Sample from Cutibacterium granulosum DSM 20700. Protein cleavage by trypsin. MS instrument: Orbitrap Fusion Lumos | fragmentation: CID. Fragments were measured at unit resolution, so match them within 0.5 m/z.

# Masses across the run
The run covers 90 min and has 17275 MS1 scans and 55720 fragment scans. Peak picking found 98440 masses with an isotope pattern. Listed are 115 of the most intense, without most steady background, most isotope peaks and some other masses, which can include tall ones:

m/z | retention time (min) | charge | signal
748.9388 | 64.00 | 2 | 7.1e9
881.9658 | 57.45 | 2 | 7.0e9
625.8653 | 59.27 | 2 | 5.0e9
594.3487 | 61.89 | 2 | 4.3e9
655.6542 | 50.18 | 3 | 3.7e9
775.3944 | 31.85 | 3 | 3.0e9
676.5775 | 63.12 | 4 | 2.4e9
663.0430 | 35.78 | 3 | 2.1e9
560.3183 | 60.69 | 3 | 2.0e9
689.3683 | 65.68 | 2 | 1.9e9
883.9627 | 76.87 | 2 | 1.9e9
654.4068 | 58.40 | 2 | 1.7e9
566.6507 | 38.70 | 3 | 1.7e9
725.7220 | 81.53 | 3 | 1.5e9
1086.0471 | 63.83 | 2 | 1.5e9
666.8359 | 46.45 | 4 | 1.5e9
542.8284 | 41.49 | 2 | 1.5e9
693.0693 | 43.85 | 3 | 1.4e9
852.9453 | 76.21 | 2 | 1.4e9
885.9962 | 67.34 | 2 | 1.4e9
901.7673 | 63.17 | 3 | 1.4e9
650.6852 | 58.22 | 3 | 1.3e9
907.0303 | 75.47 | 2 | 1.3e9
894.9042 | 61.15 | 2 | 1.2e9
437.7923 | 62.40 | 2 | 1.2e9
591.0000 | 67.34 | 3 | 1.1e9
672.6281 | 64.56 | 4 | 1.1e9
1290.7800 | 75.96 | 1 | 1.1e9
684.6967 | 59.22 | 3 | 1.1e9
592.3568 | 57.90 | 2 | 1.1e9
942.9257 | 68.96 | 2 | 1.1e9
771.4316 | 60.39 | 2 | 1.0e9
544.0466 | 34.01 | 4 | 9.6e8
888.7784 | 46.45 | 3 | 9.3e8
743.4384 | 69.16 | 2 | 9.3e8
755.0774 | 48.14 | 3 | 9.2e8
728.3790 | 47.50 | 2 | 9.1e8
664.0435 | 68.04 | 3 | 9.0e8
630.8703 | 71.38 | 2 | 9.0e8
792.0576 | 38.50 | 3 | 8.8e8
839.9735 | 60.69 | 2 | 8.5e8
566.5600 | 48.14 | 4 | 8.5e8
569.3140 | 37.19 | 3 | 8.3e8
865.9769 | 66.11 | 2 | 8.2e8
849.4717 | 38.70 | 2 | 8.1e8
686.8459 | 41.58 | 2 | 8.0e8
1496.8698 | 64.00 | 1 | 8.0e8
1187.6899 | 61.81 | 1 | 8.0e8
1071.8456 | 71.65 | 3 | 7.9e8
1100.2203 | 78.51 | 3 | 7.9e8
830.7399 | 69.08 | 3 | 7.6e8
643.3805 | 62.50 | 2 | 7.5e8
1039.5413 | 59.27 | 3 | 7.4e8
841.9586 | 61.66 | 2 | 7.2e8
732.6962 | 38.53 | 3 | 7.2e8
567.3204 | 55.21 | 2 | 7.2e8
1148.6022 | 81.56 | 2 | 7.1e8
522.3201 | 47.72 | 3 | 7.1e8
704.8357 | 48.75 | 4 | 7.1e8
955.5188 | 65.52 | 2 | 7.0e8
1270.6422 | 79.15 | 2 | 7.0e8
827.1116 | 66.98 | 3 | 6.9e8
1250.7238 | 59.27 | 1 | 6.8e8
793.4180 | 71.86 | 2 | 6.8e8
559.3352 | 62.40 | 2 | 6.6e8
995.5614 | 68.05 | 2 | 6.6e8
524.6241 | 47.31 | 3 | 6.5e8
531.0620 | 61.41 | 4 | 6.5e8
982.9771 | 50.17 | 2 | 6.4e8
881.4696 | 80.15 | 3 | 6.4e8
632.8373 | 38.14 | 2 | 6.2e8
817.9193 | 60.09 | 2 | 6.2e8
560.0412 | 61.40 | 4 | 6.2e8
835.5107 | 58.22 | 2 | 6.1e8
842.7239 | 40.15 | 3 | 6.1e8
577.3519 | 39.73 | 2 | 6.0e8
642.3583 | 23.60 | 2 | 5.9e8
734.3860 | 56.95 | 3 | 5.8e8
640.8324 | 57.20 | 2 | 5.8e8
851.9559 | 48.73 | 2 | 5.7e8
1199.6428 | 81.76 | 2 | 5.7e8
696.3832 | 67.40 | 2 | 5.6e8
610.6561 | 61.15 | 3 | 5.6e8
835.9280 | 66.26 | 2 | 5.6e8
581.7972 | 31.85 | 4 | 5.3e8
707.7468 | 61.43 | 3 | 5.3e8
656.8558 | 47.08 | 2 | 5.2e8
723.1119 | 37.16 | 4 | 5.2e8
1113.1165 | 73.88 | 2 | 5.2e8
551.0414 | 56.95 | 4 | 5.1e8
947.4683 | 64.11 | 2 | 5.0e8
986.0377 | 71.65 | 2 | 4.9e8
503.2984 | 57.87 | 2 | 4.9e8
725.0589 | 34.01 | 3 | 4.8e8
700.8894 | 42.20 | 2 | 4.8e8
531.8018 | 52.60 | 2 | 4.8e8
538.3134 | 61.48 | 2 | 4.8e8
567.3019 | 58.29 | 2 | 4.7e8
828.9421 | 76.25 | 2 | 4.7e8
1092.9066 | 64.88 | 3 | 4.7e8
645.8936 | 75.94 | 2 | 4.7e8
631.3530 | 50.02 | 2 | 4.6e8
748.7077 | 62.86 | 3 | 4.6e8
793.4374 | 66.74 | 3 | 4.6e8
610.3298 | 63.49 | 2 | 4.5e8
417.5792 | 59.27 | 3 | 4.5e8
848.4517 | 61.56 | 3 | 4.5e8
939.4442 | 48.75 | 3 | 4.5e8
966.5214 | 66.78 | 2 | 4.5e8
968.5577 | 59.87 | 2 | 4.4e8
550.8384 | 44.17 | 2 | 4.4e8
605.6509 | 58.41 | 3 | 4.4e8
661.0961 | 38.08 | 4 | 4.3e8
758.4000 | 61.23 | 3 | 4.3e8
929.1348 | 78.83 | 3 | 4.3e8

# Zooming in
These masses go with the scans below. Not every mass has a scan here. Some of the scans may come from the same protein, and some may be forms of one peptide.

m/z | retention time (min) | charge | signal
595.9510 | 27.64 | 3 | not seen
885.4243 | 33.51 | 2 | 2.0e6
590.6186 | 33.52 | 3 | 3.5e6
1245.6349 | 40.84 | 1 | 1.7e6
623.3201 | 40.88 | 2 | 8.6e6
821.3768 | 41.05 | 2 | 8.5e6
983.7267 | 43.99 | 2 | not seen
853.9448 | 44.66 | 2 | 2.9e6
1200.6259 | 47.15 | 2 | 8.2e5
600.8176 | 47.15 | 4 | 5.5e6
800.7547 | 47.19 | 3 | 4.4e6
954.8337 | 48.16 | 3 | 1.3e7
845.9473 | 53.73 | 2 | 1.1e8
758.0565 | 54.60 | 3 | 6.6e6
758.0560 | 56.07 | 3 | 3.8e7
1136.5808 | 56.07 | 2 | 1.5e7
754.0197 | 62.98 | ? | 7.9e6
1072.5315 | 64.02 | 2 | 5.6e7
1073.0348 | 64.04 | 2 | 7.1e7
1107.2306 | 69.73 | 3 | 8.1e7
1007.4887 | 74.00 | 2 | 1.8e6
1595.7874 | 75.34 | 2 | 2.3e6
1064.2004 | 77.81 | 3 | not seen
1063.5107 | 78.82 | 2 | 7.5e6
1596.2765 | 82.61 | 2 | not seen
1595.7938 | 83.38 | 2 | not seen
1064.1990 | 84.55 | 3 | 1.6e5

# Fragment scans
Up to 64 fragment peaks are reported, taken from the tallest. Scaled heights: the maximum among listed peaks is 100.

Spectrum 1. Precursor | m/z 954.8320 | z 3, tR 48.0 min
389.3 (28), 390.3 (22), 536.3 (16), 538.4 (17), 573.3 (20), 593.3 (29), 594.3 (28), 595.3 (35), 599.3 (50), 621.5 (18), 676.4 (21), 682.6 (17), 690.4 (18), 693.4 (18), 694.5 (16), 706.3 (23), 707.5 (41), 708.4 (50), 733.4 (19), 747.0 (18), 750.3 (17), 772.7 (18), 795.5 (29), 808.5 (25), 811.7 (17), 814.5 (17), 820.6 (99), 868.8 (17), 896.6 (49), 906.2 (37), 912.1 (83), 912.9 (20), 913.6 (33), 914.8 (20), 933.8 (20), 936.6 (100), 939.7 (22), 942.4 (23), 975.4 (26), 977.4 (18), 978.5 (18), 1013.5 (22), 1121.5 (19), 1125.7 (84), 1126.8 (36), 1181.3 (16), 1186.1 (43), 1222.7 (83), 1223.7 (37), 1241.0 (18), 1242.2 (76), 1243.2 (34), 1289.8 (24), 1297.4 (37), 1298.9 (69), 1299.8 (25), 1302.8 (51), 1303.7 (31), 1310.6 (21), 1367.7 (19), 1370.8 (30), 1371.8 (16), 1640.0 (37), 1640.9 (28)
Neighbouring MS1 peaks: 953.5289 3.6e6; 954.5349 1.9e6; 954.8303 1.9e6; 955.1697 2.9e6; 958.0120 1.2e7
Assignment: no peptide assigned

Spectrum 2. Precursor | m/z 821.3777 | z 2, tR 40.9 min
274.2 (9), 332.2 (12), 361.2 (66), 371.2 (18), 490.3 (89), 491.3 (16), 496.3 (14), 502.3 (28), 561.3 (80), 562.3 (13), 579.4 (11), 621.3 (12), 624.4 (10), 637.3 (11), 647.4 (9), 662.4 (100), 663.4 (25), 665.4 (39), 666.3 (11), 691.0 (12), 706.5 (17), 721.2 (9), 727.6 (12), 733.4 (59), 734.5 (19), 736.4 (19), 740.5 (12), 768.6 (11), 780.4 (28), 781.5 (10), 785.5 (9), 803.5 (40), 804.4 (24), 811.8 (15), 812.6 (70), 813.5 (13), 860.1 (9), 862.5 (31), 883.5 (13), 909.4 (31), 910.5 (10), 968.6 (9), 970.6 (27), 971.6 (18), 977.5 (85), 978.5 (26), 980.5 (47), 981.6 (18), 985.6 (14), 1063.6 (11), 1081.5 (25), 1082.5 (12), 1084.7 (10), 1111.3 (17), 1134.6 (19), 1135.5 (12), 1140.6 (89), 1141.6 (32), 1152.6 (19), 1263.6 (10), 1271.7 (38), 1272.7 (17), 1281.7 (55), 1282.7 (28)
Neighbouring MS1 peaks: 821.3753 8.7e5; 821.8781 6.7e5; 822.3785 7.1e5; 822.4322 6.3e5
Assignment: AVAEMYDEATAESVR
Conf.: 0.99
Source protein: Triosephosphate isomerase (tpiA, U1GGV1)
Peak labels: 274.2 y2, 361.2 y3, 371.2 b4, 490.3 y4, 491.3 y4 isotope, 502.3 b5, 561.3 y5, 562.3 y5 isotope, 637.3 a6, 647.4 b6-18, 662.4 y6, 663.4 y6 isotope, 665.4 b6, 666.3 b6 isotope, 733.4 y7, 734.5 y7 isotope, 736.4 y13(2+), 780.4 b7, 781.5 b7 isotope, 812.6 parent-18(2+), 862.5 y8, 909.4 b8, 910.5 b8 isotope, 977.5 y9, 978.5 y9 isotope, 980.5 b9, 981.6 b9 isotope, 1081.5 b10, 1082.5 b10 isotope, 1134.6 b11-18, 1135.5 b11-18 isotope, 1140.6 y10, 1141.6 y10 isotope, 1152.6 b11, 1263.6 b12-18, 1271.7 y11, 1272.7 y11 isotope, 1281.7 b12, 1282.7 b12 isotope

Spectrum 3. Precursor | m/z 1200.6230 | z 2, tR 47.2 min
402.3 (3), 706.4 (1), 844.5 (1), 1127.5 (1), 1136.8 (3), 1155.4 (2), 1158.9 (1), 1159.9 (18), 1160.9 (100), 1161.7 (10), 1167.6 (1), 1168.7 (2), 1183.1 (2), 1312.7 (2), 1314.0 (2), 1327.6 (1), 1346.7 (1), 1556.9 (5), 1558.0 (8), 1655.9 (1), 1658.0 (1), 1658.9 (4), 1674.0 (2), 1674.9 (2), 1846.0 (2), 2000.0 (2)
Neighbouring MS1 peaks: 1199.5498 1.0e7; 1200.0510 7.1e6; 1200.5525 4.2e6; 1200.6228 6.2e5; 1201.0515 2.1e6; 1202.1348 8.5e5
Assignment: KIIEAGMTPIIC[+57.0215]C[+57.0215]GEPLDVRK
Conf.: 0.90
Source protein: Triosephosphate isomerase (tpiA, U1GGV1)
Peak labels: 402.3 y3, 844.5 b8, 1136.8 y20(2+), 1167.6 b11, 1556.9 y13, 1655.9 b15-18, 1674.0 b15, 1674.9 b15 isotope

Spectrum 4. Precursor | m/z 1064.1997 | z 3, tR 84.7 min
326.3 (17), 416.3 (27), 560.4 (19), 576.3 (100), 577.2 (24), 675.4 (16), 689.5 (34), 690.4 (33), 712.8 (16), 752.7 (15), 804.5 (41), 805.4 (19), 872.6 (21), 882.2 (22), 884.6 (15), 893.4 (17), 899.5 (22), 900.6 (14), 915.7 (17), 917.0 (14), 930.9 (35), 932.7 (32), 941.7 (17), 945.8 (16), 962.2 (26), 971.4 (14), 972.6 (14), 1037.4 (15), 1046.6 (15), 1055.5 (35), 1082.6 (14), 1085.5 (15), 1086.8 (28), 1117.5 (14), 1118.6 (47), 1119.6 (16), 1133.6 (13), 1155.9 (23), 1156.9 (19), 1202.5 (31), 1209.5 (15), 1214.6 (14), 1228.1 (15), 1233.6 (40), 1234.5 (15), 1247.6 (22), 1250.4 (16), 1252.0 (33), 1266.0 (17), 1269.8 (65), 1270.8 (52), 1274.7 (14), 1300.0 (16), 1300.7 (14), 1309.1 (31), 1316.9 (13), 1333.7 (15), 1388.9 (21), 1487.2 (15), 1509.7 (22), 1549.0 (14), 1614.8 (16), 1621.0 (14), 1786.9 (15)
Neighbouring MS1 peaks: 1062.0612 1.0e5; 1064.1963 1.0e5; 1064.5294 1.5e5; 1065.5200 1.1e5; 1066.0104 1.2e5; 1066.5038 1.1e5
Assignment: LVIAYEPIWAIGTGETATADDAQEVC[+57.0215]GAIR
Conf.: 0.99
Source protein: Triosephosphate isomerase (tpiA, U1GGV1)
Peak labels: 326.3 b3, 416.3 y4, 560.4 b5, 576.3 y5, 577.2 y5 isotope, 675.4 y6, 689.5 b6, 804.5 y7, 805.4 y7 isotope, 884.6 b17-18(2+), 893.4 b17(2+), 899.5 b8, 900.6 b8 isotope, 932.7 y18(2+) or y8, 1037.4 b20(2+), 1118.6 y10, 1119.6 y10 isotope, 1233.6 y11, 1234.5 y11 isotope, 1252.0 y24(2+), 1269.8 b11, 1270.8 b11 isotope

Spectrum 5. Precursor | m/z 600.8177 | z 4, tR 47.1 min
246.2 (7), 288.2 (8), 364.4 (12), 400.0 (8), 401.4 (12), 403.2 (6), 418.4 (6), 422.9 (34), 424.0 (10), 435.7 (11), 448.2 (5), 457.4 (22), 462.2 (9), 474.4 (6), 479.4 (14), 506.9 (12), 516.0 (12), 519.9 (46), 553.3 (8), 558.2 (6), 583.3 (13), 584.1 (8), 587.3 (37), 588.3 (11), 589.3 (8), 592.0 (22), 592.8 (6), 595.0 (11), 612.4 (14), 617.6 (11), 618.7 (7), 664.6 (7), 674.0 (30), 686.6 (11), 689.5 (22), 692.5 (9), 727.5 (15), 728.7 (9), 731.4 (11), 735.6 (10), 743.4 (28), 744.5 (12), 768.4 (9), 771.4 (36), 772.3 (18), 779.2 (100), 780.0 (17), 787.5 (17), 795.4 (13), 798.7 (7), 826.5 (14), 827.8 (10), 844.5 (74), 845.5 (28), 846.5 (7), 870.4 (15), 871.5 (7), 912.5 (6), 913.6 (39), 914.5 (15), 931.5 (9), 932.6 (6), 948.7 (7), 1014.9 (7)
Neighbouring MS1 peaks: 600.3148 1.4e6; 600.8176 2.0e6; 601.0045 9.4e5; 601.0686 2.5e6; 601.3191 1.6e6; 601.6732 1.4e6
Assignment: KIIEAGMTPIIC[+57.0215]C[+57.0215]GEPLDVRK
Conf.: 0.90
Source protein: Triosephosphate isomerase (tpiA, U1GGV1)
Peak labels: 364.4 y6(2+), 422.9 b8(2+), 457.4 y8(2+), 519.9 y13(3+), 612.4 b6, 617.6 y10(2+), 664.6 b12(2+), 674.0 y11(2+), 727.5 y6, 728.7 y6 isotope, 735.6 b13-18(2+), 743.4 b7, 779.2 y13(2+), 826.5 b8-18, 844.5 b8, 845.5 b8 isotope, 913.6 y8, 914.5 y8 isotope

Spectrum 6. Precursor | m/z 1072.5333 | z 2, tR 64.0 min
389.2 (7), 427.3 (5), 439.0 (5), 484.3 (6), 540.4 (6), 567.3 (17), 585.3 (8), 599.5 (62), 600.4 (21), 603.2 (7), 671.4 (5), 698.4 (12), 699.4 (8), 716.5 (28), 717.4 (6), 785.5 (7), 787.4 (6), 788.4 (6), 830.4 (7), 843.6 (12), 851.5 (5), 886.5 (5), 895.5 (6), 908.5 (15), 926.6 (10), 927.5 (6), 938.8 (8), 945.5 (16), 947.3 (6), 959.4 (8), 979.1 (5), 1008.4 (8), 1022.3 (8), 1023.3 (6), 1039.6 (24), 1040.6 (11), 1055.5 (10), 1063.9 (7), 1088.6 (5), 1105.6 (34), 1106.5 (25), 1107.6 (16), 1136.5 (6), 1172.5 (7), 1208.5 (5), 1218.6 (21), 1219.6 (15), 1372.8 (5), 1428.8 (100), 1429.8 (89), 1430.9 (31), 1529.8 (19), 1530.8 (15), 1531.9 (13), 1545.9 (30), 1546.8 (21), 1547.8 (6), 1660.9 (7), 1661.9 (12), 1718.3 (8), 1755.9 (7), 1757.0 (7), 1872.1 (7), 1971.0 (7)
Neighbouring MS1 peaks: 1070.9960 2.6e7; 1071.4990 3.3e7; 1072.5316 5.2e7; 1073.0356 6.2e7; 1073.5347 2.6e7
Assignment: IIEAGMTPIIC[+57.0215]C[+57.0215]GEPLDVR
Conf.: 0.99
Source protein: Triosephosphate isomerase (tpiA, U1GGV1)
Peak labels: 427.3 b4, 599.5 y5, 600.4 y5 isotope, 698.4 b7-18, 716.5 b7, 717.4 b7 isotope, 908.5 b9-18, 926.6 b9, 945.5 y8, 1039.6 b10, 1040.6 b10 isotope, 1088.6 y9-17, 1105.6 y9, 1106.5 y9 isotope, 1218.6 y10, 1219.6 y10 isotope, 1428.8 y12, 1429.8 y12 isotope, 1529.8 y13, 1530.8 y13 isotope, 1545.9 b14, 1546.8 b14 isotope, 1660.9 y14, 1755.9 b16, 1757.0 b16 isotope

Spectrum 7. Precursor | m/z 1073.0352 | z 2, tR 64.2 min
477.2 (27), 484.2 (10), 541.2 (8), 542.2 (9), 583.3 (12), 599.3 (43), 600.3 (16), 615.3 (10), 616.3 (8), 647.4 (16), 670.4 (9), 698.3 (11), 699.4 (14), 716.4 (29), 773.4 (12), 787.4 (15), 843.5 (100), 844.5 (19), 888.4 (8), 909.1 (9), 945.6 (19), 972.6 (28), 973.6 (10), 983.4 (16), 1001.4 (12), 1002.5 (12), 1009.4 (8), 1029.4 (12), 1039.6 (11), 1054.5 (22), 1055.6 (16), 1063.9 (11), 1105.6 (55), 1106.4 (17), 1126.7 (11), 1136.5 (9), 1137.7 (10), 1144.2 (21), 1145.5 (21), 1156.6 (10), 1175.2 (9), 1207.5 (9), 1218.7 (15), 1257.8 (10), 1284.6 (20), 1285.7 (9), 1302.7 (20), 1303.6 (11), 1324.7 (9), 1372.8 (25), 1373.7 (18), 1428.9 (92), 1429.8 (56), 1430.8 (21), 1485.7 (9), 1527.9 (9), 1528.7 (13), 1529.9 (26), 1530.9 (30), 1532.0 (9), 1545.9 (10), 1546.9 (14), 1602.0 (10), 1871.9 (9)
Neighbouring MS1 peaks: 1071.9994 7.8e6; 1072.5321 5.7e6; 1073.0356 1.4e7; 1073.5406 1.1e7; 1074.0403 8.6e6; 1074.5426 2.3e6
Assignment: IIEAGMTPIIC[+57.0215]C[+57.0215]GEPLDVR with an M+1 precursor
Conf.: 0.90
Source protein: Triosephosphate isomerase (tpiA, U1GGV1)
Peak labels: 484.2 b5, 599.3 y5, 600.3 y5 isotope, 615.3 b6, 698.3 b7-18, 716.4 b7, 945.6 y8, 1039.6 b10, 1063.9 parent-18(2+), 1105.6 y9, 1218.7 y10, 1428.9 y12, 1429.8 y12 isotope, 1527.9 b14-18, 1529.9 y13, 1530.9 y13 isotope, 1545.9 b14

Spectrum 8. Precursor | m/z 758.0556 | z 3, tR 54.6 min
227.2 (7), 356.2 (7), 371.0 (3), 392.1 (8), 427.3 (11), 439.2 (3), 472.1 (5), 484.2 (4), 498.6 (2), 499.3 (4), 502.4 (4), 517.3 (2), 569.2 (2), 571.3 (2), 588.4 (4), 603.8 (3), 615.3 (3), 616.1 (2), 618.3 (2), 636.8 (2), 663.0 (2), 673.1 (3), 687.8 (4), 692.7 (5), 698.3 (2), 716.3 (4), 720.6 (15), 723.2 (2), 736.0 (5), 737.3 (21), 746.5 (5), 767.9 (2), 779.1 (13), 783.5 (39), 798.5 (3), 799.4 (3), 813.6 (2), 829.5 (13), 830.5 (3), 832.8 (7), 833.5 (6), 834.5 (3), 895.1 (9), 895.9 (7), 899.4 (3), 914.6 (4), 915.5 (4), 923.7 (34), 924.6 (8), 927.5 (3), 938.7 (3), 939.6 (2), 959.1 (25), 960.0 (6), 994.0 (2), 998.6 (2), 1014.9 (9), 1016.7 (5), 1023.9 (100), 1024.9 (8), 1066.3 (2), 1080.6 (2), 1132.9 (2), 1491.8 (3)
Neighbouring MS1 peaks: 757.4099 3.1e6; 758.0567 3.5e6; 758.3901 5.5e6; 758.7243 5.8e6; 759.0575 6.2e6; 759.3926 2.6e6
Compared with scan 5, this peptide measures about 128.10 Da lighter. Recurring here: that scan's y13(2+). Shifted by that mass: scan 5's b6 to 484.2 (b5 here), b7 to 615.3 (b6 here), b8 to 716.3 (b7 here).
Assignment: IIEAGMTPIIC[+57.0215]C[+57.0215]GEPLDVRK
Conf.: 0.90
Source protein: Triosephosphate isomerase (tpiA, U1GGV1)
Peak labels: 227.2 b2, 356.2 b3, 427.3 b4, 484.2 b5, 499.3 y4-18, 517.3 y4, 615.3 b6, 698.3 b7-18, 716.3 b7, 720.6 y19(3+), 779.1 y13(2+), 829.5 y14(2+), 895.1 y15(2+), 923.7 y16(2+), 959.1 y17(2+), 1014.9 y18-18(2+) or y18-17(2+), 1023.9 y18(2+)

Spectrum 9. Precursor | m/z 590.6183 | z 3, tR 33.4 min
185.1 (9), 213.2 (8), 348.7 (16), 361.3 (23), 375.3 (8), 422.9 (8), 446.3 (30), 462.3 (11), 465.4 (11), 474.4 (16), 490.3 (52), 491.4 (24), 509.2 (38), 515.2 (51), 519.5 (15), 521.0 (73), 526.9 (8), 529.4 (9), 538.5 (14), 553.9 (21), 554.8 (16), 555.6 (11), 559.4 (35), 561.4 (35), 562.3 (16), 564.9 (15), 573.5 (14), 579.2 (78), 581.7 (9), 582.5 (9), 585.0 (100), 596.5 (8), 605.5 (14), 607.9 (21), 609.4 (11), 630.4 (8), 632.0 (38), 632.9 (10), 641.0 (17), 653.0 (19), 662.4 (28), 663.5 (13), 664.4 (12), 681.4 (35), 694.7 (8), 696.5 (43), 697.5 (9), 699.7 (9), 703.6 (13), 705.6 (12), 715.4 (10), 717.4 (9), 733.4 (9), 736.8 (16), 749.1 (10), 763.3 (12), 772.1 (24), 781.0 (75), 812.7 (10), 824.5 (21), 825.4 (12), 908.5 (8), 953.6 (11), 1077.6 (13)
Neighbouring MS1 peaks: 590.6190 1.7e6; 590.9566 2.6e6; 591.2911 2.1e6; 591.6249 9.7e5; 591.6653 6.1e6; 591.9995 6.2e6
Against scan 2, this peptide measures about 128.09 Da heavier. The peaks in common include scan 2's y3, y4, y5, y6, y7 and y13(2+). Shifted by that mass: that scan's b5 to 630.4 (b6 here), b7 to 908.5 (b8 here).
Assignment: KAVAEMYDEATAESVR
Conf.: 0.99
Source protein: Triosephosphate isomerase (tpiA, U1GGV1)
Peak labels: 361.3 y3, 490.3 y4, 519.5 b9(2+), 561.4 y5, 562.3 y5 isotope, 585.0 parent-18(3+), 596.5 b11-18(2+), 605.5 b11(2+), 630.4 b6, 632.0 b12-18(2+), 641.0 b12(2+), 662.4 y6, 663.5 y6 isotope, 696.5 b13-18(2+), 705.6 b13(2+), 715.4 y7-18, 733.4 y7, 736.8 y13(2+), 749.1 b14(2+), 908.5 b8

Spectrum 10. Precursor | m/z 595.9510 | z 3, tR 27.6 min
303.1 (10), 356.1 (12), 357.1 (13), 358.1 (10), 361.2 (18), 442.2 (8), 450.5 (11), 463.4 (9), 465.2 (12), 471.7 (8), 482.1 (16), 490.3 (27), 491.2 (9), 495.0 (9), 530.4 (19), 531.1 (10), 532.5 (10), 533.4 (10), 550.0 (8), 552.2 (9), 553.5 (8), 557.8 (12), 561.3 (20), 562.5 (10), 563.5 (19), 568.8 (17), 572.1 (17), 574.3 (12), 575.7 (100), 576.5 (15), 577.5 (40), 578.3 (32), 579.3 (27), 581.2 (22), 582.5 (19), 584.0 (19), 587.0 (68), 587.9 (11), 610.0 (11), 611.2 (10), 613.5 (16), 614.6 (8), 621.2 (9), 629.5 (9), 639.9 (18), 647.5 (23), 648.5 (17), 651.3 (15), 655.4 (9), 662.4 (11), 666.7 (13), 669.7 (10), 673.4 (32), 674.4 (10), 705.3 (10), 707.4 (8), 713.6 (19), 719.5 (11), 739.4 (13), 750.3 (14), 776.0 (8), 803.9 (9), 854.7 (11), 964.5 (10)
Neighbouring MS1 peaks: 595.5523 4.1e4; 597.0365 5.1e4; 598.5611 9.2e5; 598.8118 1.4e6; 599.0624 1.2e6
Relative to scan 9, this peptide measures about 16.00 Da heavier. Recurring here: scan 9's y3, y4, y5 and y6. Shifted by that mass, divided by the ion's charge: that scan's b11(2+) to 613.5, b13(2+) to 713.6.
Assignment: KAVAEM[+15.9949]YDEATAESVR
Conf.: 0.90
Source protein: Triosephosphate isomerase (tpiA, U1GGV1)
Peak labels: 361.2 y3, 490.3 y4, 491.2 y4 isotope, 561.3 y5, 613.5 b11(2+), 662.4 y6, 713.6 b13(2+)

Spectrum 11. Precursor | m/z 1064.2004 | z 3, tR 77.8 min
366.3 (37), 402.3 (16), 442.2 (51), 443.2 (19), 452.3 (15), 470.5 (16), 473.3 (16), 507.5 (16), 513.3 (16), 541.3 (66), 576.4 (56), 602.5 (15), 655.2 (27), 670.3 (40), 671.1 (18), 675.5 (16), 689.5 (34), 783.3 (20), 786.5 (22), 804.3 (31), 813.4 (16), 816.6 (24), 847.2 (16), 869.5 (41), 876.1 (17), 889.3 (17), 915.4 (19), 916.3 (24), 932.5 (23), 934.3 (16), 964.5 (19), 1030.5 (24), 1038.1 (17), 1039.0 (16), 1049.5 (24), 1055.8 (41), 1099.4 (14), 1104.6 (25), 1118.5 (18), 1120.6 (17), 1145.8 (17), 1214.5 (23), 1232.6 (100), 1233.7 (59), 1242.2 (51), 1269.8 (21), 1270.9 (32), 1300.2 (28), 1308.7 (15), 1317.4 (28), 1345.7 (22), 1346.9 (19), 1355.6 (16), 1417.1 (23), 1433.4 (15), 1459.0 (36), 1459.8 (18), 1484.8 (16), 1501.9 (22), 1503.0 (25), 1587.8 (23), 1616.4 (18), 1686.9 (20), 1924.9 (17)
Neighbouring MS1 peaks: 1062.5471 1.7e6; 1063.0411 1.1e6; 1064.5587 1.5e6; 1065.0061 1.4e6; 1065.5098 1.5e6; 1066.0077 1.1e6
The same precursor as scan 4, but 7 min earlier. Shared peaks include scan 4's b6, b11, y5, y6, y7 and y10.
Assignment: LVIAYEPIWAIGTGETATADDAQEVC[+57.0215]GAIR
Conf.: 0.90
Source protein: Triosephosphate isomerase (tpiA, U1GGV1)
Peak labels: 576.4 y5, 675.5 y6, 689.5 b6, 786.5 b7, 804.3 y7, 932.5 y8, 1118.5 y10, 1269.8 b11, 1417.1 b27(2+), 1433.4 y27(2+), 1484.8 b14

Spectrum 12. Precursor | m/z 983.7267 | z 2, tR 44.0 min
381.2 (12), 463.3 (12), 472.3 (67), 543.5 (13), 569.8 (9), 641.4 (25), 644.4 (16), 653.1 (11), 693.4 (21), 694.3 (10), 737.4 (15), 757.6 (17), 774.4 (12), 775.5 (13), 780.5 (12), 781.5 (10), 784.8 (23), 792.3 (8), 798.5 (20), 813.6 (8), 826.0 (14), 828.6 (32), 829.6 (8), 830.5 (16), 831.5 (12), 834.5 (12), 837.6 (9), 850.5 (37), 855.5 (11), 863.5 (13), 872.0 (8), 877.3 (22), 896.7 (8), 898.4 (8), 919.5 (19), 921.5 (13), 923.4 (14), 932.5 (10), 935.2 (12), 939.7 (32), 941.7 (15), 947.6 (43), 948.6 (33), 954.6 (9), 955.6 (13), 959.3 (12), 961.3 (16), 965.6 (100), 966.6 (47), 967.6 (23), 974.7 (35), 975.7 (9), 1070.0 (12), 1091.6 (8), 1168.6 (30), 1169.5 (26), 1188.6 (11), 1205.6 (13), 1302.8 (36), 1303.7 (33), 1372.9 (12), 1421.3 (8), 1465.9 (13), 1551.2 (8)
Assignment: none found

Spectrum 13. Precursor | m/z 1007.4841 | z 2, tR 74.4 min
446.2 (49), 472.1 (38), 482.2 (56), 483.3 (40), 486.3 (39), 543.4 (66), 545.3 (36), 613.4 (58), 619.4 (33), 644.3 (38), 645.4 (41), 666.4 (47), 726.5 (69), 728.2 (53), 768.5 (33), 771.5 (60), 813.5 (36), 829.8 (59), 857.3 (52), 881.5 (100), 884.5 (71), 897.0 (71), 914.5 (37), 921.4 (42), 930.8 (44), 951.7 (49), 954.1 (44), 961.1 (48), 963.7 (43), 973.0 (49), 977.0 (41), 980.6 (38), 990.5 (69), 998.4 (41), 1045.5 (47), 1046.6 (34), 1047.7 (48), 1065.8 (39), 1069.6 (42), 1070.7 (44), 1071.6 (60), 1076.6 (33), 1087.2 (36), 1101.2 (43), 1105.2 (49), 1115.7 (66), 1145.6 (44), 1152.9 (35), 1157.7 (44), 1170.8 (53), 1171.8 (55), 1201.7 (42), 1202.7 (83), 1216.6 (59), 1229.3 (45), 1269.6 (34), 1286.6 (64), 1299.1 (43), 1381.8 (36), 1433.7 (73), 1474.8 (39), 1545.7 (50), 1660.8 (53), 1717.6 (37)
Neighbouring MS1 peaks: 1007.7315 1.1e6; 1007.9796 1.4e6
Assignment: not identified

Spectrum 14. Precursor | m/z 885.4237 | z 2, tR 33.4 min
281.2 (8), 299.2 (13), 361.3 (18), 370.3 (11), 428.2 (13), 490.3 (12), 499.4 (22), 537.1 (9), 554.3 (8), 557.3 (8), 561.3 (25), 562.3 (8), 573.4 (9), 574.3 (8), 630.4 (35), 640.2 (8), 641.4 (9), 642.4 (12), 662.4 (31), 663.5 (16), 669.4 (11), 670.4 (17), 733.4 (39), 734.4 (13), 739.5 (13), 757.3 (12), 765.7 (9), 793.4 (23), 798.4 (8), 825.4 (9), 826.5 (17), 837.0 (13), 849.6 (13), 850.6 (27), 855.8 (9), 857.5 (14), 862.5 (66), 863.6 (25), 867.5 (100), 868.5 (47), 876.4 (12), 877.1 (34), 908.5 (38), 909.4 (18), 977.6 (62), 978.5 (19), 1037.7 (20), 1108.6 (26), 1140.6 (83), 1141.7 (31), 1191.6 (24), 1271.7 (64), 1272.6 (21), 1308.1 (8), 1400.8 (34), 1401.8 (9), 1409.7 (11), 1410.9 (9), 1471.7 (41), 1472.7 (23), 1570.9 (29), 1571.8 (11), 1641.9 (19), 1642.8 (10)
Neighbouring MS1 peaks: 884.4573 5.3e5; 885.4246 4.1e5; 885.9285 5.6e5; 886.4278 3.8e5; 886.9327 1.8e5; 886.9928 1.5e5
The same neutral mass as scan 9, in a different charge state and at about the same time. The peaks in common include that scan's b6, b8, y3, y4, y5, y6 and y7.
Assignment: KAVAEMYDEATAESVR
Conf.: 0.99
Source protein: Triosephosphate isomerase (tpiA, U1GGV1)
Peak labels: 281.2 b3-18, 299.2 b3, 361.3 y3, 370.3 b4, 490.3 y4, 499.4 b5, 561.3 y5, 562.3 y5 isotope, 630.4 b6, 662.4 y6, 663.5 y6 isotope, 733.4 y7, 734.4 y7 isotope, 793.4 b7, 862.5 y8, 863.6 y8 isotope, 876.4 parent-18(2+), 908.5 b8, 909.4 b8 isotope, 977.6 y9, 978.5 y9 isotope, 1108.6 b10, 1140.6 y10, 1141.7 y10 isotope, 1191.6 b11-18, 1271.7 y11, 1272.6 y11 isotope, 1400.8 y12, 1401.8 y12 isotope, 1409.7 b13, 1410.9 b13 isotope, 1471.7 y13, 1472.7 y13 isotope, 1570.9 y14, 1571.8 y14 isotope, 1641.9 y15, 1642.8 y15 isotope

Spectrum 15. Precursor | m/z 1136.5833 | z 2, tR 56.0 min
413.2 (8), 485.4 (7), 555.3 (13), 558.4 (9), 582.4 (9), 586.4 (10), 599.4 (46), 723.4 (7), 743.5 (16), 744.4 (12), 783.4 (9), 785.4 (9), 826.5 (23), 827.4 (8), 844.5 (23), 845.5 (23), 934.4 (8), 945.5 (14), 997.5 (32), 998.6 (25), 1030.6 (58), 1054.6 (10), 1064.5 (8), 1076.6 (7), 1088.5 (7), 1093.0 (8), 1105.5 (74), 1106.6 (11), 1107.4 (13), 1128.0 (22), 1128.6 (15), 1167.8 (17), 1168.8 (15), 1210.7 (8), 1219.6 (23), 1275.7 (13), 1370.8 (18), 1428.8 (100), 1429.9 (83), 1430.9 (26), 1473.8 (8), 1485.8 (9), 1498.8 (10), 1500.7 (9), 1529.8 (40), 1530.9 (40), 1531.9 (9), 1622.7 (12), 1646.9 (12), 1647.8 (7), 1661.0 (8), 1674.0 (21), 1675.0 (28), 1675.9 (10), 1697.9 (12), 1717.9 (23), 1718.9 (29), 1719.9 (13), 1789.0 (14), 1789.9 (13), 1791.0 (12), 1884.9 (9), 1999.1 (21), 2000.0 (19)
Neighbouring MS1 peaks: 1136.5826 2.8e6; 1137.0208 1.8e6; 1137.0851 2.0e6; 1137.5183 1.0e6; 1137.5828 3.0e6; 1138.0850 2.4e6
Relative to scan 3, the neutral mass is about 128.08 Da lighter. Shared peaks include scan 3's b8, b11 and b15. Shifted by that mass: that scan's y13 to 1428.8 (y12 here).
Assignment: KIIEAGMTPIIC[+57.0215]C[+57.0215]GEPLDVR
Conf.: 0.99
Source protein: Triosephosphate isomerase (tpiA, U1GGV1)
Peak labels: 485.4 y4-17, 582.4 y5-17, 599.4 y5, 743.5 b7, 785.4 y7, 826.5 b8-18, 827.4 b8-18 isotope, 844.5 b8, 945.5 y8, 1054.6 b10, 1088.5 y9-17, 1105.5 y9, 1106.6 y9 isotope, 1128.0 parent-18(2+), 1167.8 b11, 1168.8 b11 isotope, 1428.8 y12, 1429.9 y12 isotope, 1529.8 y13, 1530.9 y13 isotope, 1661.0 y14, 1674.0 b15, 1717.9 y15, 1718.9 y15 isotope, 1789.0 y16, 1789.9 y16 isotope, 1999.1 b18, 2000.0 b18 isotope

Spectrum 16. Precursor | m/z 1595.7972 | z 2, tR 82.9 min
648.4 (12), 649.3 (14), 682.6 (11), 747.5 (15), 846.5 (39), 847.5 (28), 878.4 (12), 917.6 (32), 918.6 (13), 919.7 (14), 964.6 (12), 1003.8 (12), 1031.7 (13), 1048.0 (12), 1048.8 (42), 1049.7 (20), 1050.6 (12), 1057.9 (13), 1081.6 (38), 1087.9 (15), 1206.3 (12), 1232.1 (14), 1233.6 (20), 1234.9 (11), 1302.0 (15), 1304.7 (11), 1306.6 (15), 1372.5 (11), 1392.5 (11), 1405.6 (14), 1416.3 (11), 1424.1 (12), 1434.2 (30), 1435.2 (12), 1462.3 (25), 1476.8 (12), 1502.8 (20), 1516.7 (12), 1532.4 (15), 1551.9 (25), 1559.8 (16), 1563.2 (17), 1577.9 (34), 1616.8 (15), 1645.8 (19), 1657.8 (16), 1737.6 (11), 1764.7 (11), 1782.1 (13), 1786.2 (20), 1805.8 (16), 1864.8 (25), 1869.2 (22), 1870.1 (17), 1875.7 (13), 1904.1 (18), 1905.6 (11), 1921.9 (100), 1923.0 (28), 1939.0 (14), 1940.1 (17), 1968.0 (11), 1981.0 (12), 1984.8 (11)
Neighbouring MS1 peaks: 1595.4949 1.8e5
Assignment: LVIAYEPIWAIGTGETATADDAQEVC[+57.0215]GAIR
Conf.: 0.90
Source protein: Triosephosphate isomerase (tpiA, U1GGV1)
Peak labels: 1233.6 y11, 1304.7 y12, 1405.6 y13, 1476.8 y14, 1559.8 y15-18, 1577.9 y15, 1864.8 y18, 1921.9 y19, 1923.0 y19 isotope

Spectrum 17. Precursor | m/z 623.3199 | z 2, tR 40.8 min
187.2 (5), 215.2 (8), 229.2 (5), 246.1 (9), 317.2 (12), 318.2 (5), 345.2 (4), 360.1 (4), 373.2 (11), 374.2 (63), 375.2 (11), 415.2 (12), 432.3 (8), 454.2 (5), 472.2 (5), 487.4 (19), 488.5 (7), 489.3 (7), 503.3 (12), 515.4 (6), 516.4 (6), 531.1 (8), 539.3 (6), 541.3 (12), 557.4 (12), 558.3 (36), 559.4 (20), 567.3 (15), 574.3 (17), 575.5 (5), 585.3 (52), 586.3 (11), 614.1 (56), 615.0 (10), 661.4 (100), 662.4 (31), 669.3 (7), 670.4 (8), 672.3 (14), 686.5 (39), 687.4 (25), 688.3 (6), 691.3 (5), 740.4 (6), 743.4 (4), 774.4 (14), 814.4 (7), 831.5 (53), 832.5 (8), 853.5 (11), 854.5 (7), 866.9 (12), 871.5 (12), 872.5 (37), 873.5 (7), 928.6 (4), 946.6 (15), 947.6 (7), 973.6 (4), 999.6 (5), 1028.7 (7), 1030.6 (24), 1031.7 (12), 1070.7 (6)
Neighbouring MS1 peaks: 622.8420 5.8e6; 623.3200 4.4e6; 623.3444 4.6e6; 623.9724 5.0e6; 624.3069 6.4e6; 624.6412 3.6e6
Assignment: ADLDGISAADVAK
Conf.: 0.99
Source protein: Triosephosphate isomerase (tpiA, U1GGV1)
Peak labels: 187.2 b2, 317.2 y3, 415.2 b4, 432.3 y4, 454.2 b5-18, 472.2 b5, 503.3 y5, 557.4 y6-17 or a6, 567.3 b6-18, 574.3 y6, 575.5 y6 isotope, 585.3 b6, 586.3 b6 isotope, 614.1 parent-18(2+), 661.4 y7, 662.4 y7 isotope, 672.3 b7, 743.4 b8, 774.4 y8, 814.4 b9, 831.5 y9, 832.5 y9 isotope, 928.6 y10-18, 946.6 y10, 947.6 y10 isotope

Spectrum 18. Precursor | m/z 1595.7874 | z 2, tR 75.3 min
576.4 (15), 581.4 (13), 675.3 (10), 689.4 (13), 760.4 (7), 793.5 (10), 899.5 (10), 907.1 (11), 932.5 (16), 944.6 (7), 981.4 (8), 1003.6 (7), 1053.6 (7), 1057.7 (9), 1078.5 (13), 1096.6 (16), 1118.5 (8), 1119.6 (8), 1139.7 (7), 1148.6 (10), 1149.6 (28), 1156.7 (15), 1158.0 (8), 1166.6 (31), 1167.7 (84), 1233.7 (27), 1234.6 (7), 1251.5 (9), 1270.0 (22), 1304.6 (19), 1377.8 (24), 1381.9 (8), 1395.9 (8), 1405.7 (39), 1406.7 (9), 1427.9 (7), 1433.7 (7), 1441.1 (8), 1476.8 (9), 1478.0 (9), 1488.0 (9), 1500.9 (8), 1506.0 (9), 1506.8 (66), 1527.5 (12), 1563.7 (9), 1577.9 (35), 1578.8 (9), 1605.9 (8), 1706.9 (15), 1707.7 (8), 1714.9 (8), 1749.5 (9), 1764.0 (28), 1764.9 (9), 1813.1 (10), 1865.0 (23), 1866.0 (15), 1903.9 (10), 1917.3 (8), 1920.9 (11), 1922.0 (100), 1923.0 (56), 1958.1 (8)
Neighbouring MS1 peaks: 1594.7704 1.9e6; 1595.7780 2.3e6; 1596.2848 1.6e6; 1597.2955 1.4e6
The same neutral mass as scan 4, at another charge, but 9 min earlier. The peaks in common include scan 4's b6, b8, y5, y10 and y11.
Assignment: LVIAYEPIWAIGTGETATADDAQEVC[+57.0215]GAIR
Conf.: 0.99
Source protein: Triosephosphate isomerase (tpiA, U1GGV1)
Peak labels: 576.4 y5, 689.4 b6, 899.5 b8, 932.5 y8, 1003.6 y9, 1053.6 y21(2+), 1057.7 a9, 1118.5 y10, 1139.7 b10-17, 1156.7 b10, 1233.7 y11, 1234.6 y11 isotope, 1304.6 y12, 1405.7 y13, 1406.7 y13 isotope, 1427.9 b13, 1476.8 y14, 1577.9 y15, 1578.8 y15 isotope, 1706.9 y16, 1707.7 y16 isotope, 1714.9 b16, 1764.0 y17, 1764.9 y17 isotope, 1865.0 y18, 1866.0 y18 isotope, 1903.9 y19-18, 1922.0 y19, 1923.0 y19 isotope, 1958.1 b19

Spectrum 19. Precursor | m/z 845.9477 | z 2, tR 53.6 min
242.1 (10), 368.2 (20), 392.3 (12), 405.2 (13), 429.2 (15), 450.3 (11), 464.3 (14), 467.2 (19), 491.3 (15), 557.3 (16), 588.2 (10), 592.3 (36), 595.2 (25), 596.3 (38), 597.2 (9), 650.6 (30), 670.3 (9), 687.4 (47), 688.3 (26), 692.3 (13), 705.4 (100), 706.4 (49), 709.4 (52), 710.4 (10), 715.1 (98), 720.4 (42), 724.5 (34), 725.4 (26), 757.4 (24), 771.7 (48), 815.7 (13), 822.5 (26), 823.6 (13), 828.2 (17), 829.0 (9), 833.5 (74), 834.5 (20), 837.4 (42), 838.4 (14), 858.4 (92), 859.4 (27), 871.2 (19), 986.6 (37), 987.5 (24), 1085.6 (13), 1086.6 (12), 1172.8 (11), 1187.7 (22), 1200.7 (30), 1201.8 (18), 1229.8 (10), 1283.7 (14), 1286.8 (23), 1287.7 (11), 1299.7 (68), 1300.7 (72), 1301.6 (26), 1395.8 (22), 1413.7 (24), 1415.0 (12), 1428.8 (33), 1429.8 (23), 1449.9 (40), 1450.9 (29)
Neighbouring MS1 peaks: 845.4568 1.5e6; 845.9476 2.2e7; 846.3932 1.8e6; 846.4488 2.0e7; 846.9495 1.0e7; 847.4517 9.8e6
Assignment: IQYGGSVKPGNVVEIM
Conf.: 0.99
Source protein: Triosephosphate isomerase (tpiA, U1GGV1)
Peak labels: 242.1 b2, 392.3 y3, 405.2 b3, 491.3 y4, 650.6 b13(2+), 687.4 b7-18, 705.4 b7, 706.4 b7 isotope, 715.1 b14(2+), 771.7 b15(2+), 833.5 b8, 834.5 b8 isotope, 837.4 parent-18(2+), 858.4 y8, 859.4 y8 isotope, 986.6 y9, 1085.6 y10, 1172.8 y11, 1200.7 b12, 1201.8 b12 isotope, 1229.8 y12, 1286.8 y13, 1287.7 y13 isotope, 1299.7 b13, 1428.8 b14, 1429.8 b14 isotope, 1449.9 y14, 1450.9 y14 isotope

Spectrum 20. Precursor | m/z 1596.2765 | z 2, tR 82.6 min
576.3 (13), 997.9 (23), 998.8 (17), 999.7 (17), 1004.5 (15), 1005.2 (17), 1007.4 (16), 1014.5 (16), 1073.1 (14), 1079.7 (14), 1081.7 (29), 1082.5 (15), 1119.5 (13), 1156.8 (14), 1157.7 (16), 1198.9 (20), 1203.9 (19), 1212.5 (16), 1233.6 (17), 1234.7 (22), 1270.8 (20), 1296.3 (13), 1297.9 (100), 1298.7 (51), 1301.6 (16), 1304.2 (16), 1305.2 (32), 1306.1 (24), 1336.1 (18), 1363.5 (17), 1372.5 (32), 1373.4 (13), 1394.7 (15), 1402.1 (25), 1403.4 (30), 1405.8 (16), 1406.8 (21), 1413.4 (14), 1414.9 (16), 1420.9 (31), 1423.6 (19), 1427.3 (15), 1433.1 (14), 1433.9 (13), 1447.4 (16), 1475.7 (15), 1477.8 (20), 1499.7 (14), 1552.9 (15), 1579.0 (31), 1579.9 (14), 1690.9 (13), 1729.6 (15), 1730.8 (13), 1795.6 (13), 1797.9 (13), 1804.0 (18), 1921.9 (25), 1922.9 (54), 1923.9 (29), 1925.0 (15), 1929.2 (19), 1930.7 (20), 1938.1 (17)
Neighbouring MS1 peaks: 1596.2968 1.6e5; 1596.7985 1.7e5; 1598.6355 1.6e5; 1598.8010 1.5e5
Assignment: LVIAYEPIWAIGTGETATADDAQ[+0.9840]EVC[+57.0215]GAIR
Conf.: 0.85
Other contenders: something unlisted, 0.15
Source protein: Triosephosphate isomerase (tpiA, U1GGV1)
Peak labels: 576.3 y5, 1004.5 y9, 1119.5 y10, 1156.8 b10, 1203.9 y23(2+), 1234.7 y11, 1406.8 y13, 1477.8 y14, 1579.0 y15, 1579.9 y15 isotope, 1690.9 y16-17, 1922.9 y19, 1923.9 y19 isotope

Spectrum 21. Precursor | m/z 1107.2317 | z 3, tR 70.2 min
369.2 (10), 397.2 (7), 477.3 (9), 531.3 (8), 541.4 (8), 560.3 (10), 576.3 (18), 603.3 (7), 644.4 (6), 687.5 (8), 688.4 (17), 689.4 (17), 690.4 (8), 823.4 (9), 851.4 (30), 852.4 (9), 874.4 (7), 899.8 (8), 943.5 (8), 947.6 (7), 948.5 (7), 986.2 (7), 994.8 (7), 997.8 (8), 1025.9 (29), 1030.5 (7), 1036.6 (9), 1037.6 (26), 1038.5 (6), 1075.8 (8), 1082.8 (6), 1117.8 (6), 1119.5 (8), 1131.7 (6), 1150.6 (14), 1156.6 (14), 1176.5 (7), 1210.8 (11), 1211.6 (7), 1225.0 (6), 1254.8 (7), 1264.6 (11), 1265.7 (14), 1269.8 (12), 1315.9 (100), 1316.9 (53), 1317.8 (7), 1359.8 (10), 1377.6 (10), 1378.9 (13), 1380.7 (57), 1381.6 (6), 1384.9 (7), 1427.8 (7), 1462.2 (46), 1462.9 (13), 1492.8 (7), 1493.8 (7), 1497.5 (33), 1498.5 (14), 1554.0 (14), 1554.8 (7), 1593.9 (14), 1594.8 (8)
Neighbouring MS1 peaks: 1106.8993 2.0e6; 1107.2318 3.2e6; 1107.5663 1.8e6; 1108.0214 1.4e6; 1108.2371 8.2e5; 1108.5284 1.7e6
Compared with scan 4, this peptide measures about 129.10 Da heavier. The peaks in common include that scan's b5, b8 and b11.
Assignment: LVIAYEPIWAIGTGETATADDAQ[+0.9840]EVC[+57.0215]GAIRK
Conf.: 0.75
Other contenders: LVIAYEPIWAIGTGETATADDAQEVC[+57.0215]GAIRK with an M+1 precursor, 0.15
The 1 Da shift has two readings: isotope or deamidation.
Source protein: Triosephosphate isomerase (tpiA, U1GGV1)
Peak labels, taking the likeliest candidate: 397.2 b4, 531.3 y9(2+), 560.3 b5, 687.5 y6-17, 899.8 b8, 997.8 y19(2+), 1025.9 y20(2+), 1082.8 y21(2+), 1156.6 b10, 1269.8 b11, 1315.9 y25(2+), 1380.7 y26(2+), 1427.8 b13, 1462.2 y27(2+), 1497.5 y28(2+)

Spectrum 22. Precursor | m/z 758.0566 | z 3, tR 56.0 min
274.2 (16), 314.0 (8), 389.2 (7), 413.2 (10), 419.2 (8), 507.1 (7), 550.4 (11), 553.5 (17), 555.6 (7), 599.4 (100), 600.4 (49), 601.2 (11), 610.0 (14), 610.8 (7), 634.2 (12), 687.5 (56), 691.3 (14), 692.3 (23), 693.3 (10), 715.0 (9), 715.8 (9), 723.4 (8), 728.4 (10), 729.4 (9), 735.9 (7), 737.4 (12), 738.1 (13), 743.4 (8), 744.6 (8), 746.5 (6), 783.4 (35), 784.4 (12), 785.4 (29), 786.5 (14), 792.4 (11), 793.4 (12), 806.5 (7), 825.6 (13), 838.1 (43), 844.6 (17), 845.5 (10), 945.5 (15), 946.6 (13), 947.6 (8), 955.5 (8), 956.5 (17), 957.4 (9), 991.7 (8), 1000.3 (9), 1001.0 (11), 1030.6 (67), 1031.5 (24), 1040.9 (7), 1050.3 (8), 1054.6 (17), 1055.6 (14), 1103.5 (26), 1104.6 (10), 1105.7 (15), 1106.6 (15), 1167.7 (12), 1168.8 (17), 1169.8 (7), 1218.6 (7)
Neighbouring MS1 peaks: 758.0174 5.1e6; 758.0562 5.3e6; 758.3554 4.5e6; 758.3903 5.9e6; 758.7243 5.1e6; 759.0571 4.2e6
Same neutral mass as scan 15, at another charge and at about the same time. Shared peaks include that scan's b7, b8, b10, b11, y5, y7 and y8.
Assignment: KIIEAGMTPIIC[+57.0215]C[+57.0215]GEPLDVR
Conf.: 0.99
Source protein: Triosephosphate isomerase (tpiA, U1GGV1)
Peak labels: 274.2 y2, 389.2 y3, 553.5 y9(2+), 599.4 y5, 600.4 y5 isotope, 610.0 y10(2+), 715.0 y12(2+), 728.4 y6, 743.4 b7, 744.6 b13(2+), 785.4 y7, 786.5 y7 isotope, 844.6 b8, 845.5 b8 isotope, 945.5 y8, 1000.3 b18(2+), 1054.6 b10, 1055.6 b10 isotope, 1167.7 b11, 1218.6 y10

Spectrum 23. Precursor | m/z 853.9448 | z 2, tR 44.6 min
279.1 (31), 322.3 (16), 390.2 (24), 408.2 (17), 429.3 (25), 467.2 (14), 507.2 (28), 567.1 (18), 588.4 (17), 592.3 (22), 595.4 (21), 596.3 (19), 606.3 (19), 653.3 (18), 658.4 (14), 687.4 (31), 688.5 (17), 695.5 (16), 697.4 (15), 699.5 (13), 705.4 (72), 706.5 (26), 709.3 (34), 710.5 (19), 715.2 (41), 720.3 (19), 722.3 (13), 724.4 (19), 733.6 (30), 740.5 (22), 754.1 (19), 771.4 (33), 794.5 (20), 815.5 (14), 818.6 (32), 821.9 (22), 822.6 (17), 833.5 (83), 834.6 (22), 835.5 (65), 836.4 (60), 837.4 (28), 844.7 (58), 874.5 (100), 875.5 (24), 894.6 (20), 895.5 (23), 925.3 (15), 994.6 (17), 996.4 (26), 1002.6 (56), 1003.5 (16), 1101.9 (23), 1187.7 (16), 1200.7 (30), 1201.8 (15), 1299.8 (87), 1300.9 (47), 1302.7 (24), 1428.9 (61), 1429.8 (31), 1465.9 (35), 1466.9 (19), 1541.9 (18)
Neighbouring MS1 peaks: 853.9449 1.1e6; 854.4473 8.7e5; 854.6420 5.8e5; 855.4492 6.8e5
Relative to scan 19, this peptide measures about 15.99 Da heavier. The peaks in common include scan 19's b7, b8, b12, b13, b14, b14(2+) and b15(2+). Moved by the same mass: that scan's y3 to 408.2, y4 to 507.2, y8 to 874.5, y9 to 1002.6, y13 to 1302.7.
Assignment: IQYGGSVKPGNVVEIM[+15.9949]
Conf.: 0.99
Source protein: Triosephosphate isomerase (tpiA, U1GGV1)
Peak labels: 279.1 y2, 390.2 y3-18, 408.2 y3, 507.2 y4, 588.4 b6-18 or y5-18, 606.3 y5 or b6, 687.4 b7-18, 705.4 b7, 706.5 b7 isotope, 715.2 b14(2+), 720.3 y6, 733.6 y14(2+), 771.4 b15(2+), 815.5 b8-18, 833.5 b8, 834.6 b8 isotope, 844.7 parent-18(2+), 874.5 y8, 875.5 y8 isotope, 1002.6 y9, 1003.5 y9 isotope, 1101.9 y10 or b11, 1200.7 b12, 1201.8 b12 isotope, 1299.8 b13, 1300.9 b13 isotope, 1302.7 y13, 1428.9 b14, 1429.8 b14 isotope, 1465.9 y14, 1466.9 y14 isotope, 1541.9 b15

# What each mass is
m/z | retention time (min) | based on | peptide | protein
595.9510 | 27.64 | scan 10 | KAVAEM[+15.9949]YDEATAESVR | tpiA
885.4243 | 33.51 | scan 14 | KAVAEMYDEATAESVR | tpiA
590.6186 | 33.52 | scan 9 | KAVAEMYDEATAESVR | tpiA
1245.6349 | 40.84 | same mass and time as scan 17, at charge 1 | ADLDGISAADVAK | tpiA
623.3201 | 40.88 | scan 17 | ADLDGISAADVAK | tpiA
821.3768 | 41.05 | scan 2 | AVAEMYDEATAESVR | tpiA
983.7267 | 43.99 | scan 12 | no label | -
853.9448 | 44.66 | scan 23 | IQYGGSVKPGNVVEIM[+15.9949] | tpiA
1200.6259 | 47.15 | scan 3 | KIIEAGMTPIIC[+57.0215]C[+57.0215]GEPLDVRK | tpiA
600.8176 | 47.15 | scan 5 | KIIEAGMTPIIC[+57.0215]C[+57.0215]GEPLDVRK | tpiA
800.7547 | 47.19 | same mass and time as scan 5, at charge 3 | KIIEAGMTPIIC[+57.0215]C[+57.0215]GEPLDVRK | tpiA
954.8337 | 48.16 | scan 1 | no label | -
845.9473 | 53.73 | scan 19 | IQYGGSVKPGNVVEIM | tpiA
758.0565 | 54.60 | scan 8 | IIEAGMTPIIC[+57.0215]C[+57.0215]GEPLDVRK | tpiA
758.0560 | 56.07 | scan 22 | KIIEAGMTPIIC[+57.0215]C[+57.0215]GEPLDVR | tpiA
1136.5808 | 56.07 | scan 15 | KIIEAGMTPIIC[+57.0215]C[+57.0215]GEPLDVR | tpiA
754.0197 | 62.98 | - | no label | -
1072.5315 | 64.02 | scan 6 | IIEAGMTPIIC[+57.0215]C[+57.0215]GEPLDVR | tpiA
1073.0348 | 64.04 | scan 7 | IIEAGMTPIIC[+57.0215]C[+57.0215]GEPLDVR with an M+1 precursor | tpiA
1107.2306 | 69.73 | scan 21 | LVIAYEPIWAIGTGETATADDAQ[+0.9840]EVC[+57.0215]GAIRK (uncertain) | tpiA
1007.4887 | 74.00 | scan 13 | no label | -
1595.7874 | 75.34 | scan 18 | LVIAYEPIWAIGTGETATADDAQEVC[+57.0215]GAIR | tpiA
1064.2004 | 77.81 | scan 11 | LVIAYEPIWAIGTGETATADDAQEVC[+57.0215]GAIR | tpiA
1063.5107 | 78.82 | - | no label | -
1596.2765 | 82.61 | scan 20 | LVIAYEPIWAIGTGETATADDAQ[+0.9840]EVC[+57.0215]GAIR | tpiA
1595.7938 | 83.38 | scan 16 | LVIAYEPIWAIGTGETATADDAQEVC[+57.0215]GAIR | tpiA
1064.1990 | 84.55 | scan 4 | LVIAYEPIWAIGTGETATADDAQEVC[+57.0215]GAIR | tpiA

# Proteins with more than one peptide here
- Scans 2, 3, 4, 5, 6, 7, 8, 9, 10, 11, 14, 15, 16, 17, 18, 19, 20, 21, 22 and 23: 10 peptides of Triosephosphate isomerase (tpiA, U1GGV1). These scans cover residues 122-142 and 156-230 of its 259 residues.